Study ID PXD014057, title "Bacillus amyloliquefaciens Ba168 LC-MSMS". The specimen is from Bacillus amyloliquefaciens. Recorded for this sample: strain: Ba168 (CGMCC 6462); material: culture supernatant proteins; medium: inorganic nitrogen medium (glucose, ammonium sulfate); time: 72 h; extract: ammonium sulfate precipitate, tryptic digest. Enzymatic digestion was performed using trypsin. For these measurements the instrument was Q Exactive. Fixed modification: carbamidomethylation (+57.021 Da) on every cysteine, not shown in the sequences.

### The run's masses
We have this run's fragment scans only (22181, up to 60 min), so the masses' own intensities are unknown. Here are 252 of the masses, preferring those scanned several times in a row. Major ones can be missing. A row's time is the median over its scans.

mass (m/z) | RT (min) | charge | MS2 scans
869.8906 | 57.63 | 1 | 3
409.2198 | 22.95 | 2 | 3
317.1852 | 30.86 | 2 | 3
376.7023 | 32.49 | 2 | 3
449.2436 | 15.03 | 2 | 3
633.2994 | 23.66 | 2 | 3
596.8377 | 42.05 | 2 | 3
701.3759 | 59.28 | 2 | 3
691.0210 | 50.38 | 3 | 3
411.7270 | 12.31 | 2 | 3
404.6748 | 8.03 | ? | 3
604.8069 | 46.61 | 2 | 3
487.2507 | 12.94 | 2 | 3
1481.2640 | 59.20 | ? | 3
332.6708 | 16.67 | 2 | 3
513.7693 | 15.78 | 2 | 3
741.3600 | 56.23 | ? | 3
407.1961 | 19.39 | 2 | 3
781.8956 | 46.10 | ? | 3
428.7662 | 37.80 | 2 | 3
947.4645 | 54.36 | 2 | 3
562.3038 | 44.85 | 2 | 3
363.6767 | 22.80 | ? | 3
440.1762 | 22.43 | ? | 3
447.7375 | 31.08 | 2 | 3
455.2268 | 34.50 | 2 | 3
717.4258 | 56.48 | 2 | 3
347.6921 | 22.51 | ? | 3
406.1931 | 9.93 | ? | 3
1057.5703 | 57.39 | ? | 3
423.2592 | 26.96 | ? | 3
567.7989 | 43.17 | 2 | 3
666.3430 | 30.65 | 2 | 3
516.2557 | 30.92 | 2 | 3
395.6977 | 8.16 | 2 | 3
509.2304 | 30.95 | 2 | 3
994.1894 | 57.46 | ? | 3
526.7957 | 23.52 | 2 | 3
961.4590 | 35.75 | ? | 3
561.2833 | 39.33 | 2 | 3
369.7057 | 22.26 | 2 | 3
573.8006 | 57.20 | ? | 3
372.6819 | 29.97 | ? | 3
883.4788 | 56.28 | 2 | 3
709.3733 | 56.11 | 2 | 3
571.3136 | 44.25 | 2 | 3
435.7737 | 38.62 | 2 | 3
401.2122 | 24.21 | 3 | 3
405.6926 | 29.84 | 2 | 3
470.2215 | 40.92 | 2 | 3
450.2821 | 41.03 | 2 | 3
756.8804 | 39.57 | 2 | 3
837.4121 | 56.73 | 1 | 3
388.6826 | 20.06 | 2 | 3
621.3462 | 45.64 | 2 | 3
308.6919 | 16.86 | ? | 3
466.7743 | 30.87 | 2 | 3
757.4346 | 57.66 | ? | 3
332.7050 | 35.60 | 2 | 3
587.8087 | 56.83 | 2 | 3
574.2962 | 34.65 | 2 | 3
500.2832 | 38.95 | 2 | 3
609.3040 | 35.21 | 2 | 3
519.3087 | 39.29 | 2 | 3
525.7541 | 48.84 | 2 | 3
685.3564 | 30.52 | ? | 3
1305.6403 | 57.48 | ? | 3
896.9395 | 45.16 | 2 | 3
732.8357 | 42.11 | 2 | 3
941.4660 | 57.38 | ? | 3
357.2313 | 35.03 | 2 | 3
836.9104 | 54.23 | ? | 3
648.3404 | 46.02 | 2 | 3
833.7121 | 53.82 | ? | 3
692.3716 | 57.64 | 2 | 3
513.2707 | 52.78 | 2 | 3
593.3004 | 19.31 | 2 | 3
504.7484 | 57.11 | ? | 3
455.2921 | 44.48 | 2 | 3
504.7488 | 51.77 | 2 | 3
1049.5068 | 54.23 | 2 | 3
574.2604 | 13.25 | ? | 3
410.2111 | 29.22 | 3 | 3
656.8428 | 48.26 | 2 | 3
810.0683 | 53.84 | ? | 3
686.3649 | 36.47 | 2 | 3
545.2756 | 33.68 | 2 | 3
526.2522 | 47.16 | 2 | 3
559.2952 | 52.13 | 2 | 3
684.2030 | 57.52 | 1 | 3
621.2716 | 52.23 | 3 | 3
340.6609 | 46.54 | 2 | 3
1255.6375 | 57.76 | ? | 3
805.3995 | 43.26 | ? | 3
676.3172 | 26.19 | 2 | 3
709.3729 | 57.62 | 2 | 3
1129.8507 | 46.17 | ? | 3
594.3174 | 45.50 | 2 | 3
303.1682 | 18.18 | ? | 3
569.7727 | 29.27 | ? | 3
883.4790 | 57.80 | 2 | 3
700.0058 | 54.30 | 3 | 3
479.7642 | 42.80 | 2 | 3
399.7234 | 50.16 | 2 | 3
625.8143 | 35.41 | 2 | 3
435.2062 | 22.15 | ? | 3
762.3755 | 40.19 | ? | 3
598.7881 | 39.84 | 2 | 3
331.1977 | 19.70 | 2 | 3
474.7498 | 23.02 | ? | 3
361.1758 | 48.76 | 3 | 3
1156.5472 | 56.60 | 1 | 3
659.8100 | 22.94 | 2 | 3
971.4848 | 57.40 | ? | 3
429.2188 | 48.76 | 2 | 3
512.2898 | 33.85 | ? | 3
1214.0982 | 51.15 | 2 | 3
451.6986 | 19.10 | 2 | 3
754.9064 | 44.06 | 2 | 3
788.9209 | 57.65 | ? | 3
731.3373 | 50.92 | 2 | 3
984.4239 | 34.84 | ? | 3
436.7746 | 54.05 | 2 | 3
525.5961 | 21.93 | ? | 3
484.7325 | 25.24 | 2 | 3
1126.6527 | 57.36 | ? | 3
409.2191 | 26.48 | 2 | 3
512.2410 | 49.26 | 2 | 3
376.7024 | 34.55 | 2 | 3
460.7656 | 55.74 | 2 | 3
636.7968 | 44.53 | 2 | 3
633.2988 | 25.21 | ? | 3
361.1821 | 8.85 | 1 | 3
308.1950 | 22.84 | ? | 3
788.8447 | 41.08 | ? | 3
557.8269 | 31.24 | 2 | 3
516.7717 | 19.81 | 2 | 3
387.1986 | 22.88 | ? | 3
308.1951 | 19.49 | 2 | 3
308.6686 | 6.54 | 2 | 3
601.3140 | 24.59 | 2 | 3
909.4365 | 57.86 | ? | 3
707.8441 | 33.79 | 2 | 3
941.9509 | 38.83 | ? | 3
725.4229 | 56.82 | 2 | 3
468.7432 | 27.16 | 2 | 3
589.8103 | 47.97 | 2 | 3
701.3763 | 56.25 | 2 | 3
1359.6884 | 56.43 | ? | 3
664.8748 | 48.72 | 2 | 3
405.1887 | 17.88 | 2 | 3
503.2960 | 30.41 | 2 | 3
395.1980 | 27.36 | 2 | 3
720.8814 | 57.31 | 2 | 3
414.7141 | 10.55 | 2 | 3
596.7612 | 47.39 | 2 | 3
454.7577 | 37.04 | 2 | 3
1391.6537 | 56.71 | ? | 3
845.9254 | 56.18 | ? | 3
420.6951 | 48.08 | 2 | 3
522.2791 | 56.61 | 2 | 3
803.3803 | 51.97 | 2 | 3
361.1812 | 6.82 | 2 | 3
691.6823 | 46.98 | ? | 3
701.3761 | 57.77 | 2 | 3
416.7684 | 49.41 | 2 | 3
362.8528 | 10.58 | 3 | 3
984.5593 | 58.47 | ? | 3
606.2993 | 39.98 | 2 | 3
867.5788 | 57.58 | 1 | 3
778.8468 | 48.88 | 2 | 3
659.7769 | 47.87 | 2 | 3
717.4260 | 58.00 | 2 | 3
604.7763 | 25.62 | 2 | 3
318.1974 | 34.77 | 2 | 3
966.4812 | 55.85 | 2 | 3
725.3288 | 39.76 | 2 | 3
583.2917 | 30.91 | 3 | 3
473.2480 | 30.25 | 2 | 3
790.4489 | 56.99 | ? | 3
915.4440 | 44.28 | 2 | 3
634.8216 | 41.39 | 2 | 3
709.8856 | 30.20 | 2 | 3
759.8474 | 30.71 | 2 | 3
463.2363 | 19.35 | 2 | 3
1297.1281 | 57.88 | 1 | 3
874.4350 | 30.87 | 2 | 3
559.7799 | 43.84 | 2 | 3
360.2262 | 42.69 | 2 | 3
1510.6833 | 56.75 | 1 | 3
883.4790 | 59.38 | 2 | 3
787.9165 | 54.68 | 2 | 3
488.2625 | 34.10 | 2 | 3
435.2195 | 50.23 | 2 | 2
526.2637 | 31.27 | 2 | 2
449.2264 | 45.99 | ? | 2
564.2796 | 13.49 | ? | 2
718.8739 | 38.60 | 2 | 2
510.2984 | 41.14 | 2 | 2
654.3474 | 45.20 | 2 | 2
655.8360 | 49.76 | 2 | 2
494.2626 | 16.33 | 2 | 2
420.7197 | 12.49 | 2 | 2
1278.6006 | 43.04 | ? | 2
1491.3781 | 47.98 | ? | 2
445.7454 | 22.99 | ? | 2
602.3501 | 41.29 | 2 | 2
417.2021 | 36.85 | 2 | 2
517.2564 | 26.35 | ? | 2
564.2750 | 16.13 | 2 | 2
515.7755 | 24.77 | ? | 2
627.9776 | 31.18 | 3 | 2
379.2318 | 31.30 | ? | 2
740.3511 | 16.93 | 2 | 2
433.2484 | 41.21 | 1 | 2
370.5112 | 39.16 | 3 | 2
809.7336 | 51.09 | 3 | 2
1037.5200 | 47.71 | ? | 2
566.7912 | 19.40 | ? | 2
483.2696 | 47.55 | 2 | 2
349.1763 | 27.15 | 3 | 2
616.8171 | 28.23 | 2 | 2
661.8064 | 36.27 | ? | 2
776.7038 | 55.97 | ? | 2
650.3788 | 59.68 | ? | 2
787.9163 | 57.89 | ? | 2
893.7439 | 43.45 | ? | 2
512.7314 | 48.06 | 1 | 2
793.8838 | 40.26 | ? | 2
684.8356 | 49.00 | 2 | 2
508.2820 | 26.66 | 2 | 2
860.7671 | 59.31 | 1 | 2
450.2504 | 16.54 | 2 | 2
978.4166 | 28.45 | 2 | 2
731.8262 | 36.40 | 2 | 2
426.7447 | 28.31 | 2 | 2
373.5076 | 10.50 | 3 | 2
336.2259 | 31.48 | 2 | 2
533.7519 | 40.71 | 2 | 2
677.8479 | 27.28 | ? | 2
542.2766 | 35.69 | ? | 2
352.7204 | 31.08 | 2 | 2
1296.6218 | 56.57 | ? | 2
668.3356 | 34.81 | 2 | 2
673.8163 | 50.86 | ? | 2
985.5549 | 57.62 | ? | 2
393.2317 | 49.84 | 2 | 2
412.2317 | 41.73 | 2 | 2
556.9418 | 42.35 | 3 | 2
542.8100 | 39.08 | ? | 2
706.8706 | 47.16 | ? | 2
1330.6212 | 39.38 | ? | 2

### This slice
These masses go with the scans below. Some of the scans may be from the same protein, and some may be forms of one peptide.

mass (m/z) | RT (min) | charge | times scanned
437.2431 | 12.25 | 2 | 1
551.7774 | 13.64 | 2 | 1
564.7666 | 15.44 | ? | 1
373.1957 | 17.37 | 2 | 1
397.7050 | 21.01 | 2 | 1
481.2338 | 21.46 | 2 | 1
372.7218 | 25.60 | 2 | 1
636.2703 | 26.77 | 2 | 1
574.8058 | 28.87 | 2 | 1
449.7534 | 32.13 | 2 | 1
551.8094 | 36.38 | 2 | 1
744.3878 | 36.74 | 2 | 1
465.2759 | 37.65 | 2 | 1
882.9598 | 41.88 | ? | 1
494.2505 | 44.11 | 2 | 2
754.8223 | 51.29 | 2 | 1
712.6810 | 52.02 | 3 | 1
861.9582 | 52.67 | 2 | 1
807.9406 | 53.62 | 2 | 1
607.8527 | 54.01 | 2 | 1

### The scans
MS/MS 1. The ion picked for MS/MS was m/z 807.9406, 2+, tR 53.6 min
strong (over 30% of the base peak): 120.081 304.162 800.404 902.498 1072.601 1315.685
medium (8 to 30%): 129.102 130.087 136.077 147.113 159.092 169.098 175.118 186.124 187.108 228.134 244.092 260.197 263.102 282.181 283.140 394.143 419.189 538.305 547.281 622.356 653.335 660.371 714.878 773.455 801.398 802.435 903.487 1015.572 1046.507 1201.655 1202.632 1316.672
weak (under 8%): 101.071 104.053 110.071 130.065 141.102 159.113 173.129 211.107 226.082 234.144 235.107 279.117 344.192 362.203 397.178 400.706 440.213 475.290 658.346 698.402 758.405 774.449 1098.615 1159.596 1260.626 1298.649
Suggested sequence: VSLNEGLEIIKDER (high)
Ion assignments: y1 (175.118); y2 (304.162); y3 (419.189); y4 (547.281); y5 (660.371); y6 (773.455); y7 (902.498); y8 (1015.572); y9 (1072.601); y10 (1201.655); y11 (1315.685); y11++ (658.346); y12++ (714.878); y13++ (758.405); b2 (187.108); y11-NH3 (1298.649); b2-H2O (169.098); b3-H2O (282.181); a2 (159.113); int. NE-H2O (226.082); int. LN (228.134); int. NE (244.092)

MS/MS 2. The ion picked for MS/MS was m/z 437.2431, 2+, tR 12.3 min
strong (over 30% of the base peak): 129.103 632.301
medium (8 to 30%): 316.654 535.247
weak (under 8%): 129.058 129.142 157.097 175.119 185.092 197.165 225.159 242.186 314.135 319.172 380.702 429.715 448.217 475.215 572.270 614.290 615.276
Suggested sequence: KLGEDGVR (fairly high)
Ion assignments: y1 (175.119); y6 (632.301); y6++ (316.654); b2 (242.186); y6-H2O (614.290); y6-NH3 (615.276); b2-NH3 (225.159); int. GV-CO (129.103); int. GV (157.097)

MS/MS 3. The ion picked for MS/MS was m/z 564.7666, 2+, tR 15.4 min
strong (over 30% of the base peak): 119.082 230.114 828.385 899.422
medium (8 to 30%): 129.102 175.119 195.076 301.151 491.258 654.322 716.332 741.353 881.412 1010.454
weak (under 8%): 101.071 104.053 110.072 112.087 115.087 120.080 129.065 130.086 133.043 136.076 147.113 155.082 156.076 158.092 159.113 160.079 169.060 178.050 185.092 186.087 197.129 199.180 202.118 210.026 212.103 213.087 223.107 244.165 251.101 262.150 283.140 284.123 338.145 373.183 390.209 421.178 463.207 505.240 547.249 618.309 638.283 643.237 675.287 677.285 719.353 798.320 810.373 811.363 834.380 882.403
Suggested sequence: TQASSYTQSR (high)
Ion assignments: y1 (175.119); y2 (262.150); y3 (390.209); y4 (491.258); y5 (654.322); y6 (741.353); y7 (828.385); y8 (899.422); b2 (230.114); b3 (301.151); b6 (638.283); y1-NH3 (158.092); y3-NH3 (373.183); y7-H2O (810.373); y7-NH3 (811.363); y8-H2O (881.412); y8-NH3 (882.403); y9-NH3 (1010.454); y9-H2O++ (505.240); b2-H2O (212.103); b2-NH3 (213.087); b3-H2O (283.140); b3-NH3 (284.123); a2 (202.118); int. SY-CO (223.107); int. SY (251.101); imm. Q (101.071); imm. R-NH3 (112.087); imm. Y (136.076)

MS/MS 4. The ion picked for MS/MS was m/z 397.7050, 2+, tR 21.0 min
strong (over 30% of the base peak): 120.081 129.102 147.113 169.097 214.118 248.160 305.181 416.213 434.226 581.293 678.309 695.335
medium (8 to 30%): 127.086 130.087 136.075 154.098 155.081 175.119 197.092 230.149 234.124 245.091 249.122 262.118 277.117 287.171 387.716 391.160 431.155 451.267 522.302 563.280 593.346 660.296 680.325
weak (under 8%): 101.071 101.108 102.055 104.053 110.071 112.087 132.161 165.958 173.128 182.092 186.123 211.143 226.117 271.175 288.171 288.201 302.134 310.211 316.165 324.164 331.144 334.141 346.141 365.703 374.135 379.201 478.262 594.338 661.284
Suggested sequence: VNFEGTK (high)
Ion assignments: y1 (147.113); y2 (248.160); y3 (305.181); y4 (434.226); y5 (581.293); y6 (695.335); b2 (214.118); y1-H2O (129.102); y1-NH3 (130.087); y2-H2O (230.149); y3-H2O (287.171); y4-H2O (416.213); y5-H2O (563.280); y6-NH3 (678.309); b2-NH3 (197.092); a2 (186.123); int. NF-CO (234.124); int. FE-CO (249.122); int. NF (262.118); int. FE (277.117); int. FEG (334.141); int. NFE (391.160); imm. K (101.108); imm. E (102.055); imm. F (120.081)

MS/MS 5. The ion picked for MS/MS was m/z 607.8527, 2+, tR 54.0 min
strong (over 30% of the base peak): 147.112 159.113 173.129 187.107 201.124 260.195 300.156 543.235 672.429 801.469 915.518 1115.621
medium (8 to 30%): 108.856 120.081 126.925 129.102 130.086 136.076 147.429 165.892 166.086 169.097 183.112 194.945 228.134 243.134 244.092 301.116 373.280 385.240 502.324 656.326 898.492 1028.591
Compared with scan 1, the neutral mass is about 400.18 Da lighter. The peaks in common include scan 1's b2. Shifted by that mass: that scan's y5 to 260.195 (y2 here), y6 to 373.280 (y3 here), y7 to 502.324 (y4 here), y9 to 672.429 (y6 here), y10 to 801.469 (y7 here).
Suggested sequence: VSLNEGLEIIK (high)
Ion assignments: y1 (147.112); y2 (260.195); y3 (373.280); y4 (502.324); y6 (672.429); y7 (801.469); y8 (915.518); y9 (1028.591); y10 (1115.621); b2 (187.107); y1-H2O (129.102); y1-NH3 (130.086); y8-NH3 (898.492); b2-H2O (169.097); a2 (159.113); int. SL-CO (173.129); int. SL-H2O (183.112); int. SL (201.124); int. LN (228.134); int. LE (243.134); int. NE (244.092); int. EGL (300.156)

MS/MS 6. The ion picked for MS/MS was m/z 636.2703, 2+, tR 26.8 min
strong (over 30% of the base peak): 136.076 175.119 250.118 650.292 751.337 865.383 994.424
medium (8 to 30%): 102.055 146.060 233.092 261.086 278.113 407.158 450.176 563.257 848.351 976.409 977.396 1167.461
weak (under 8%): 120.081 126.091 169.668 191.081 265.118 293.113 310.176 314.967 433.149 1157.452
Suggested sequence: NYENTSLCDR (high)
Ion assignments: y1 (175.119); y3 (450.176); y4 (563.257); y5 (650.292); y6 (751.337); y7 (865.383); y8 (994.424); b2 (278.113); b3 (407.158); y3-NH3 (433.149); y7-NH3 (848.351); y8-H2O (976.409); y8-NH3 (977.396); b2-NH3 (261.086); a2 (250.118); int. YE-CO (265.118); int. YE (293.113); imm. E (102.055); imm. Y (136.076)

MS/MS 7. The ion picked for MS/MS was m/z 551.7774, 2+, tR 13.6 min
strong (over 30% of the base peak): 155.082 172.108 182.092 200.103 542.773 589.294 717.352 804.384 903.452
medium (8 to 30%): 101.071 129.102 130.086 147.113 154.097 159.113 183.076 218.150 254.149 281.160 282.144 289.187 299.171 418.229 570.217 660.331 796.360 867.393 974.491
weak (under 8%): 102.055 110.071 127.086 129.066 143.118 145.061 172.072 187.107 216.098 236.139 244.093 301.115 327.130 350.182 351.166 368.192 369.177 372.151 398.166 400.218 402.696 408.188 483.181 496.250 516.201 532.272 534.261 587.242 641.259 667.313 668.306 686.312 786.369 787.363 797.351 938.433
Suggested sequence: QAVSGAGNEAAK (high)
Ion assignments: y1 (147.113); y2 (218.150); y3 (289.187); y4 (418.229); y5 (532.272); y6 (589.294); y7 (660.331); y8 (717.352); y9 (804.384); y9++ (402.696); y10 (903.452); y11 (974.491); b2 (200.103); b3 (299.171); y1-H2O (129.102); y1-NH3 (130.086); y4-H2O (400.218); y9-H2O (786.369); y9-NH3 (787.363); b2-H2O (182.092); b2-NH3 (183.076); b3-H2O (281.160); b3-NH3 (282.144); b4-H2O (368.192); b4-NH3 (369.177); b6-H2O (496.250); b8-H2O (667.313); b8-NH3 (668.306); b9-H2O (796.360); b10-H2O (867.393); b11-H2O (938.433); a1 (101.071); a2 (172.108); parent-H2O++ (542.773); int. GA (129.066); int. SG (145.061); int. VS-CO (159.113); int. GN (172.072); int. VS (187.107); int. SGA (216.098); int. NE (244.093); int. GNE (301.115); int. AGNE (372.151); imm. E (102.055)

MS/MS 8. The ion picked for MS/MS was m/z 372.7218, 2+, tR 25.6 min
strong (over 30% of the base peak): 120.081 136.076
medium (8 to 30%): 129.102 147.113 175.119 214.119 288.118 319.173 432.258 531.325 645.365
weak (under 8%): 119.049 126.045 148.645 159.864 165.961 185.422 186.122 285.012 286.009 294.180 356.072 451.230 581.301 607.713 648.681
Suggested sequence: VNVLSGR (high)
Ion assignments: y1 (175.119); y3 (319.173); y4 (432.258); y5 (531.325); y6 (645.365); b2 (214.119); a2 (186.122)

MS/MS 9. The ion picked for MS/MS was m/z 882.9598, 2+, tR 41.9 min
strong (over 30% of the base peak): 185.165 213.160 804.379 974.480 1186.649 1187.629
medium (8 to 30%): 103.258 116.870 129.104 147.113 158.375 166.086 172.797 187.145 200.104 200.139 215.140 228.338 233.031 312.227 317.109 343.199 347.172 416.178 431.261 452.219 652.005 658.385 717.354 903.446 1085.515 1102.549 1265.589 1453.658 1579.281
Against scan 7, this peptide measures about 662.36 Da heavier. Recurring here: that scan's y1, y8, y9, y10 and y11.
Suggested sequence: VIVSTYQAVSGAGNEAAK (high)
Ion assignments: y1 (147.113); y8 (717.354); y9 (804.379); y10 (903.446); y11 (974.480); y12 (1102.549); y13 (1265.589); b2 (213.160); b3 (312.227); y2-H2O (200.139); y12-NH3 (1085.515); a2 (185.165); int. QA (200.104)

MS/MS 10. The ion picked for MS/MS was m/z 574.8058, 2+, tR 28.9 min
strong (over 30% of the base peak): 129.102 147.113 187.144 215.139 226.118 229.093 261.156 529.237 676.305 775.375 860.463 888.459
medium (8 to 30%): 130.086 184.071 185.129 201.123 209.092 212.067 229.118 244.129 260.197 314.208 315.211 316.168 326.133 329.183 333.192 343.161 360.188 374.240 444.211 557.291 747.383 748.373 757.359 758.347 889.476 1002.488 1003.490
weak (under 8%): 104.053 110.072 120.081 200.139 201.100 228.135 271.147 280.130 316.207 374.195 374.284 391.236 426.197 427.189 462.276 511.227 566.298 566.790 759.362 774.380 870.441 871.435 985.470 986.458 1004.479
Suggested sequence: QREDFVINK (high)
Ion assignments: y1 (147.113); y2 (261.156); y3 (374.240); b4 (529.237); b5 (676.305); b6 (775.375); b7 (888.459); y1-H2O (129.102); y1-NH3 (130.086); y2-NH3 (244.129); b4-H2O (511.227); b6-H2O (757.359); b6-NH3 (758.347); b7-H2O (870.441); b7-NH3 (871.435); b8-NH3 (985.470); a6 (747.383); a7 (860.463); parent-NH3++ (566.298); imm. F (120.081)

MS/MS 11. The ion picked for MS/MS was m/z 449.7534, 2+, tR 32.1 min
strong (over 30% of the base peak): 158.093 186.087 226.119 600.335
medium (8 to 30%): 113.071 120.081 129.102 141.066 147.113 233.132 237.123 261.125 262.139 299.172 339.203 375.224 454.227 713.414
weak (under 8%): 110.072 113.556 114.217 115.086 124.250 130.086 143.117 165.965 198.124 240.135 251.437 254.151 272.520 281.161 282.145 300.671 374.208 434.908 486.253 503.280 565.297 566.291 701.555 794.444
Suggested sequence: NAIPQIDK (high)
Ion assignments: y1 (147.113); y2 (262.139); y3 (375.224); y4 (503.280); y5 (600.335); y5++ (300.671); y6 (713.414); b2 (186.087); b3 (299.172); y1-H2O (129.102); y1-NH3 (130.086); y4-NH3 (486.253); b3-H2O (281.161); b3-NH3 (282.145); a2 (158.093); int. PQ-CO (198.124); int. PQ (226.119); int. IPQ (339.203); int. PQID (454.227)

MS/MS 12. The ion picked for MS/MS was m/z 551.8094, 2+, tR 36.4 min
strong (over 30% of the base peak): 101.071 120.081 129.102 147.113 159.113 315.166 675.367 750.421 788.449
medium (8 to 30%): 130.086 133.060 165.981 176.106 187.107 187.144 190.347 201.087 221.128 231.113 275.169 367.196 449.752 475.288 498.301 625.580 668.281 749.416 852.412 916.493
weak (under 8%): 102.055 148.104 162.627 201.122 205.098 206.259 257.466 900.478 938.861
Suggested sequence: SVQIAESLQK (high)
Ion assignments: y1 (147.113); y2 (275.169); y4 (475.288); y6 (675.367); y7 (788.449); y8 (916.493); b2 (187.107); b3 (315.166); y1-H2O (129.102); y1-NH3 (130.086); y8-H2O++ (449.752); a2 (159.113); int. AE (201.087); int. SL (201.122); imm. Q (101.071); imm. E (102.055)

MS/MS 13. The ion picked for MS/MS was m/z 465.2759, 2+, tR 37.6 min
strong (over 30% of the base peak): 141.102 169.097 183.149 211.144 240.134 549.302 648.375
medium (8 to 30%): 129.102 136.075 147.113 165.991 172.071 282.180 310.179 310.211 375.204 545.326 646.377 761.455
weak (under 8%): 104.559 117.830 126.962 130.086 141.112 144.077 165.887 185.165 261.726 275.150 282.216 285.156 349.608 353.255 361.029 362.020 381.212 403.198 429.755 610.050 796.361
Suggested sequence: APLVPAAYK (high)
Ion assignments: y1 (147.113); y2 (310.179); y3 (381.212); y5 (549.302); y5++ (275.150); y6 (648.375); y7 (761.455); y8++ (429.755); b2 (169.097); b3 (282.180); y1-H2O (129.102); y1-NH3 (130.086); a2 (141.102); int. PL-CO (183.149); int. PL (211.144); int. PAA (240.134); int. PLV (310.211); int. PAAY (403.198); imm. Y (136.075)

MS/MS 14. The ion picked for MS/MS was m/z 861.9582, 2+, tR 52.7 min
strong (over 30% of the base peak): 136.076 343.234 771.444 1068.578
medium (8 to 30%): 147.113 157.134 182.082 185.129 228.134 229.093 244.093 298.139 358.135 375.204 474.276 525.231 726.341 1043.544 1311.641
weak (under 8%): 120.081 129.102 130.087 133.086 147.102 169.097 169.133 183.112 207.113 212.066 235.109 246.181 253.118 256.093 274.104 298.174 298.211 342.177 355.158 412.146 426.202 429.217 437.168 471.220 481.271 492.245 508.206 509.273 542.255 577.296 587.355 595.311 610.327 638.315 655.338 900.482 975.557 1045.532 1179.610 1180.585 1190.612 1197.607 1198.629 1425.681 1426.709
Suggested sequence: AILNNEPAEPSIMPVK (high)
Ion assignments: y1 (147.113); y2 (246.181); y3 (343.234); y4 (474.276); y5 (587.355); y7 (771.444); y8 (900.482); y10 (1068.578); y11 (1197.607); y12 (1311.641); y13 (1425.681); b2 (185.129); b3 (298.211); b6 (655.338); y1-H2O (129.102); y1-NH3 (130.087); y11-H2O (1179.610); y11-NH3 (1180.585); b5-NH3 (509.273); b6-NH3 (638.315); a2 (157.134); int. PA (169.097); int. LN (228.134); int. NN (229.093); int. NE (244.093); int. EPA (298.139); int. PSI (298.174); int. LNN (342.177); int. NNE (358.135); int. PSIM (429.217); int. LNNE (471.220); int. PAEPSI (595.311)

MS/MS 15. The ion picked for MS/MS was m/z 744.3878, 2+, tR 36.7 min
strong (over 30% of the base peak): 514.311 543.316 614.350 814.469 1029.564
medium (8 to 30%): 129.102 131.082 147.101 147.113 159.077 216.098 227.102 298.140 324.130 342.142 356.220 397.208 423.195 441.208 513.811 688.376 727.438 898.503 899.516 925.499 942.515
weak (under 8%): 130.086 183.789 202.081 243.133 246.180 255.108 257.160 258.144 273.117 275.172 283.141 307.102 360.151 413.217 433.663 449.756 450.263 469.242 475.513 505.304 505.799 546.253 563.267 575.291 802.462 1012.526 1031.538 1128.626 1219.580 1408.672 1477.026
Suggested sequence: SAGGSVSQSLAPEAVK (high)
Ion assignments: y1 (147.113); y2 (246.180); y5 (543.316); y6 (614.350); y7 (727.438); y8 (814.469); y9 (942.515); y10 (1029.564); y11 (1128.626); b2 (159.077); b3 (216.098); b4 (273.117); b5 (360.151); b7 (546.253); y1-H2O (129.102); y1-NH3 (130.086); y9-NH3 (925.499); y10-NH3 (1012.526); b4-H2O (255.108); b5-H2O (342.142); b6-H2O (441.208); a2 (131.082); int. GGS (202.081); int. PE (227.102); int. APE (298.140); int. PEAV (397.208)

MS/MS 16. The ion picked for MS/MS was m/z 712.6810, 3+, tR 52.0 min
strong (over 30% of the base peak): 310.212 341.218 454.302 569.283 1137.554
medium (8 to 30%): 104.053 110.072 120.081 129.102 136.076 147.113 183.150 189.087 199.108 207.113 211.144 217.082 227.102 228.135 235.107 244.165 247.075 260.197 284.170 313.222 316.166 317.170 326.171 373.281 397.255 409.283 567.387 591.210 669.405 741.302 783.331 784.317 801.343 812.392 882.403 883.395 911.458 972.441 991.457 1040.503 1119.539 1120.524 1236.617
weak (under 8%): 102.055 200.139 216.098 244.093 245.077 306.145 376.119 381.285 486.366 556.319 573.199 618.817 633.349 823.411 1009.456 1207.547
Suggested sequence: MDENTPLVVPEVNEGDLHK (high)
Ion assignments: y1 (147.113); y2 (284.170); y3 (397.255); y7 (812.392); y8 (911.458); y9 (1040.503); y10 (1137.554); y10++ (569.283); y11 (1236.617); y11++ (618.817); b2 (247.075); b3 (376.119); b5 (591.210); b7 (801.343); y1-H2O (129.102); y10-H2O (1119.539); y10-NH3 (1120.524); b5-H2O (573.199); b7-H2O (783.331); b7-NH3 (784.317); b8-H2O (882.403); b8-NH3 (883.395); int. PL-CO (183.150); int. TP (199.108); int. PL (211.144); int. NT (216.098); int. DE-CO (217.082); int. PE (227.102); int. EN (244.093); int. DE (245.077); int. PLV (310.212); int. VPE (326.171); int. PLVV (409.283); imm. E (102.055); imm. M (104.053); imm. H (110.072)

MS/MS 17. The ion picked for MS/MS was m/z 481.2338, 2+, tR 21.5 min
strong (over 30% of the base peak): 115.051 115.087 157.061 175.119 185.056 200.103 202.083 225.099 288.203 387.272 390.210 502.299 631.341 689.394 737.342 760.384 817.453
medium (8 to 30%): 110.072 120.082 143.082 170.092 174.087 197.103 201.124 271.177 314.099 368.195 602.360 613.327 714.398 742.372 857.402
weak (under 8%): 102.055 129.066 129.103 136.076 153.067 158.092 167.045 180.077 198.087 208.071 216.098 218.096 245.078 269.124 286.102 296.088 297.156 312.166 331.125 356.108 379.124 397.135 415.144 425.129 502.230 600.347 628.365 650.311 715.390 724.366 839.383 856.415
Suggested sequence: SNEEDVIR (high)
Ion assignments: y1 (175.119); y2 (288.203); y3 (387.272); y4 (502.299); y5 (631.341); y6 (760.384); b2 (202.083); b3 (331.125); y1-NH3 (158.092); y2-NH3 (271.177); y5-H2O (613.327); y6-H2O (742.372); y7-H2O (856.415); y7-NH3 (857.402); b2-NH3 (185.056); b3-NH3 (314.099); a2 (174.087); int. ED (245.078); imm. E (102.055)

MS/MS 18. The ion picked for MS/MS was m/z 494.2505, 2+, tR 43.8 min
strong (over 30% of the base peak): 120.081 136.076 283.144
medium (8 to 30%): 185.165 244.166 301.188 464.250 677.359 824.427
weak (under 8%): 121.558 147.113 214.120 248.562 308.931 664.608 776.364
Suggested sequence: YFNVYGPK (high)
Ion assignments: y1 (147.113); y2 (244.166); y3 (301.188); y4 (464.250); y6 (677.359); y7 (824.427); a2 (283.144); int. NV (214.120); imm. F (120.081); imm. Y (136.076)

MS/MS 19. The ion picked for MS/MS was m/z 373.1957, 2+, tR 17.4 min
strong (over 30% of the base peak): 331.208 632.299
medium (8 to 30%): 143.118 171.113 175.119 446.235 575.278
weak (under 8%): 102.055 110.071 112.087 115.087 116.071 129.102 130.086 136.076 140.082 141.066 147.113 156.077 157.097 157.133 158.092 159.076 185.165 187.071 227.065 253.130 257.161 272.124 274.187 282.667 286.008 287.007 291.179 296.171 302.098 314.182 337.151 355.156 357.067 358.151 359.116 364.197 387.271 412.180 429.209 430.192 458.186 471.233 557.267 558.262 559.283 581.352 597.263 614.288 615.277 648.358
Suggested sequence: LGEDGVR (high)
Ion assignments: y1 (175.119); y2 (274.187); y3 (331.208); y4 (446.235); y5 (575.278); y6 (632.299); b2 (171.113); y1-NH3 (158.092); y2-NH3 (257.161); y3-NH3 (314.182); y4-NH3 (429.209); y5-H2O (557.267); y6-H2O (614.288); y6-NH3 (615.277); a2 (143.118); int. GV-CO (129.102); int. GV (157.097); int. GE-CO (159.076); int. GE (187.071); int. DGV (272.124); int. GED (302.098); int. GEDG (359.116); imm. E (102.055); imm. R-NH3 (112.087)

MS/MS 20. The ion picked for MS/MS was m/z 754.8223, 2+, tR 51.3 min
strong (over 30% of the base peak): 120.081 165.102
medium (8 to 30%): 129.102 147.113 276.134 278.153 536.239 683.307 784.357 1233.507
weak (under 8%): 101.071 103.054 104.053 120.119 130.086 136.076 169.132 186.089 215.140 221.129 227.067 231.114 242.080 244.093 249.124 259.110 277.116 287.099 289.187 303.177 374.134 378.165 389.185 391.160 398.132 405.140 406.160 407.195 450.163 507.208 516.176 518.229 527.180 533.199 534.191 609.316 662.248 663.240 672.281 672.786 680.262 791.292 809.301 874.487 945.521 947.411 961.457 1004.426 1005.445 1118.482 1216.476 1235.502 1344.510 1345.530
Suggested sequence: FQDNGYTFEEMK (high)
Ion assignments: y1 (147.113); y2 (278.153); y3 (407.195); y4 (536.239); y5 (683.307); y6 (784.357); y7 (947.411); y9 (1118.482); y10 (1233.507); b2 (276.134); b3 (391.160); y1-H2O (129.102); y1-NH3 (130.086); y3-H2O (389.185); y4-H2O (518.229); y10-NH3 (1216.476); y11-H2O++ (672.281); b2-NH3 (259.110); b3-NH3 (374.134); b11-H2O (1344.510); int. TF-CO (221.129); int. TF-H2O (231.114); int. QD (244.093); int. TF (249.124); int. FE (277.116); int. DNG (287.099); int. TFE (378.165); int. FEE (406.160); int. DNGY (450.163); int. TFEE (507.208); imm. Q (101.071); imm. M (104.053); imm. F (120.081); imm. Y (136.076); y11-H2O++ iso1 (672.786)

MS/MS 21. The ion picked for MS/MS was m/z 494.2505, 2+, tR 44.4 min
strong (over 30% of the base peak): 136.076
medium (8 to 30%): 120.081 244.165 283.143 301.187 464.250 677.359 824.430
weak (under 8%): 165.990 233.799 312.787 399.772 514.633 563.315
Same precursor as scan 18. The peaks in common include that scan's y2, y3, y4, y6 and y7.
Suggested sequence: YFNVYGPK (high)
Ion assignments: y2 (244.165); y3 (301.187); y4 (464.250); y5 (563.315); y6 (677.359); y7 (824.430); a2 (283.143); imm. F (120.081); imm. Y (136.076)

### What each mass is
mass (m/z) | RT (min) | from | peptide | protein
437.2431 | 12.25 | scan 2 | KLGEDGVR | NAD-dependent dehydratase (A0AAP7N7X7)
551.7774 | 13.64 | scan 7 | QAVSGAGNEAAK | asd
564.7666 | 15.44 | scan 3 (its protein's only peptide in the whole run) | TQASSYTQSR | rsiV (rests on one peptide)
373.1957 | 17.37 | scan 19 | LGEDGVR | NAD-dependent dehydratase (A0AAP7N7X7)
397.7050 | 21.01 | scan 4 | VNFEGTK | NAD-dependent dehydratase (A0AAP7N7X7)
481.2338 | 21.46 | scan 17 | SNEEDVIR | NAD-dependent dehydratase (A0AAP7N7X7)
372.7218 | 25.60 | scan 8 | VNVLSGR | NAD-dependent dehydratase (A0AAP7N7X7)
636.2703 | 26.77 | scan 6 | NYENTSLCDR | thiS
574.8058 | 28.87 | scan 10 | QREDFVINK | NAD-dependent dehydratase (A0AAP7N7X7)
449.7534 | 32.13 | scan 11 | NAIPQIDK | asd
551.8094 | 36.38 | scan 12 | SVQIAESLQK | asd
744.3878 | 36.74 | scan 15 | SAGGSVSQSLAPEAVK | asd
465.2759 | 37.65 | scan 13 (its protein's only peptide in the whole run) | APLVPAAYK | 1-acyl-sn-glycerol-3-phosphate acyltransferase (A0AAP3YFW6) (rests on one peptide)
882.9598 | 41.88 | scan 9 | VIVSTYQAVSGAGNEAAK | asd
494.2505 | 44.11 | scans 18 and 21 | YFNVYGPK | NAD-dependent dehydratase (A0AAP7N7X7)
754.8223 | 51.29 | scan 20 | FQDNGYTFEEMK | asd
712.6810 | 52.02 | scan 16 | MDENTPLVVPEVNEGDLHK | asd
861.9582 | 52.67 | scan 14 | AILNNEPAEPSIMPVK | asd
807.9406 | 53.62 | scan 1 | VSLNEGLEIIKDER | NAD-dependent dehydratase (A0AAP7N7X7)
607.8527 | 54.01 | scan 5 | VSLNEGLEIIK | NAD-dependent dehydratase (A0AAP7N7X7)

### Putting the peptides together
- Scans 1, 2, 4, 5, 8, 10, 17, 18, 19 and 21: 9 peptides of NAD-dependent dehydratase (BKP66_08810, A0AAP7N7X7). These scans cover residues 77-91, 160-176, 240-246, 255-262 and 288-301 of its 309 residues.
- Scans 7, 9, 11, 12, 14, 15, 16 and 20: 8 peptides of Aspartate-semialdehyde dehydrogenase (asd, A0AAP4DIW5). These scans cover residues 73-88, 102-120, 151-168, 176-191, 202-221 and 333-342 of its 346 residues.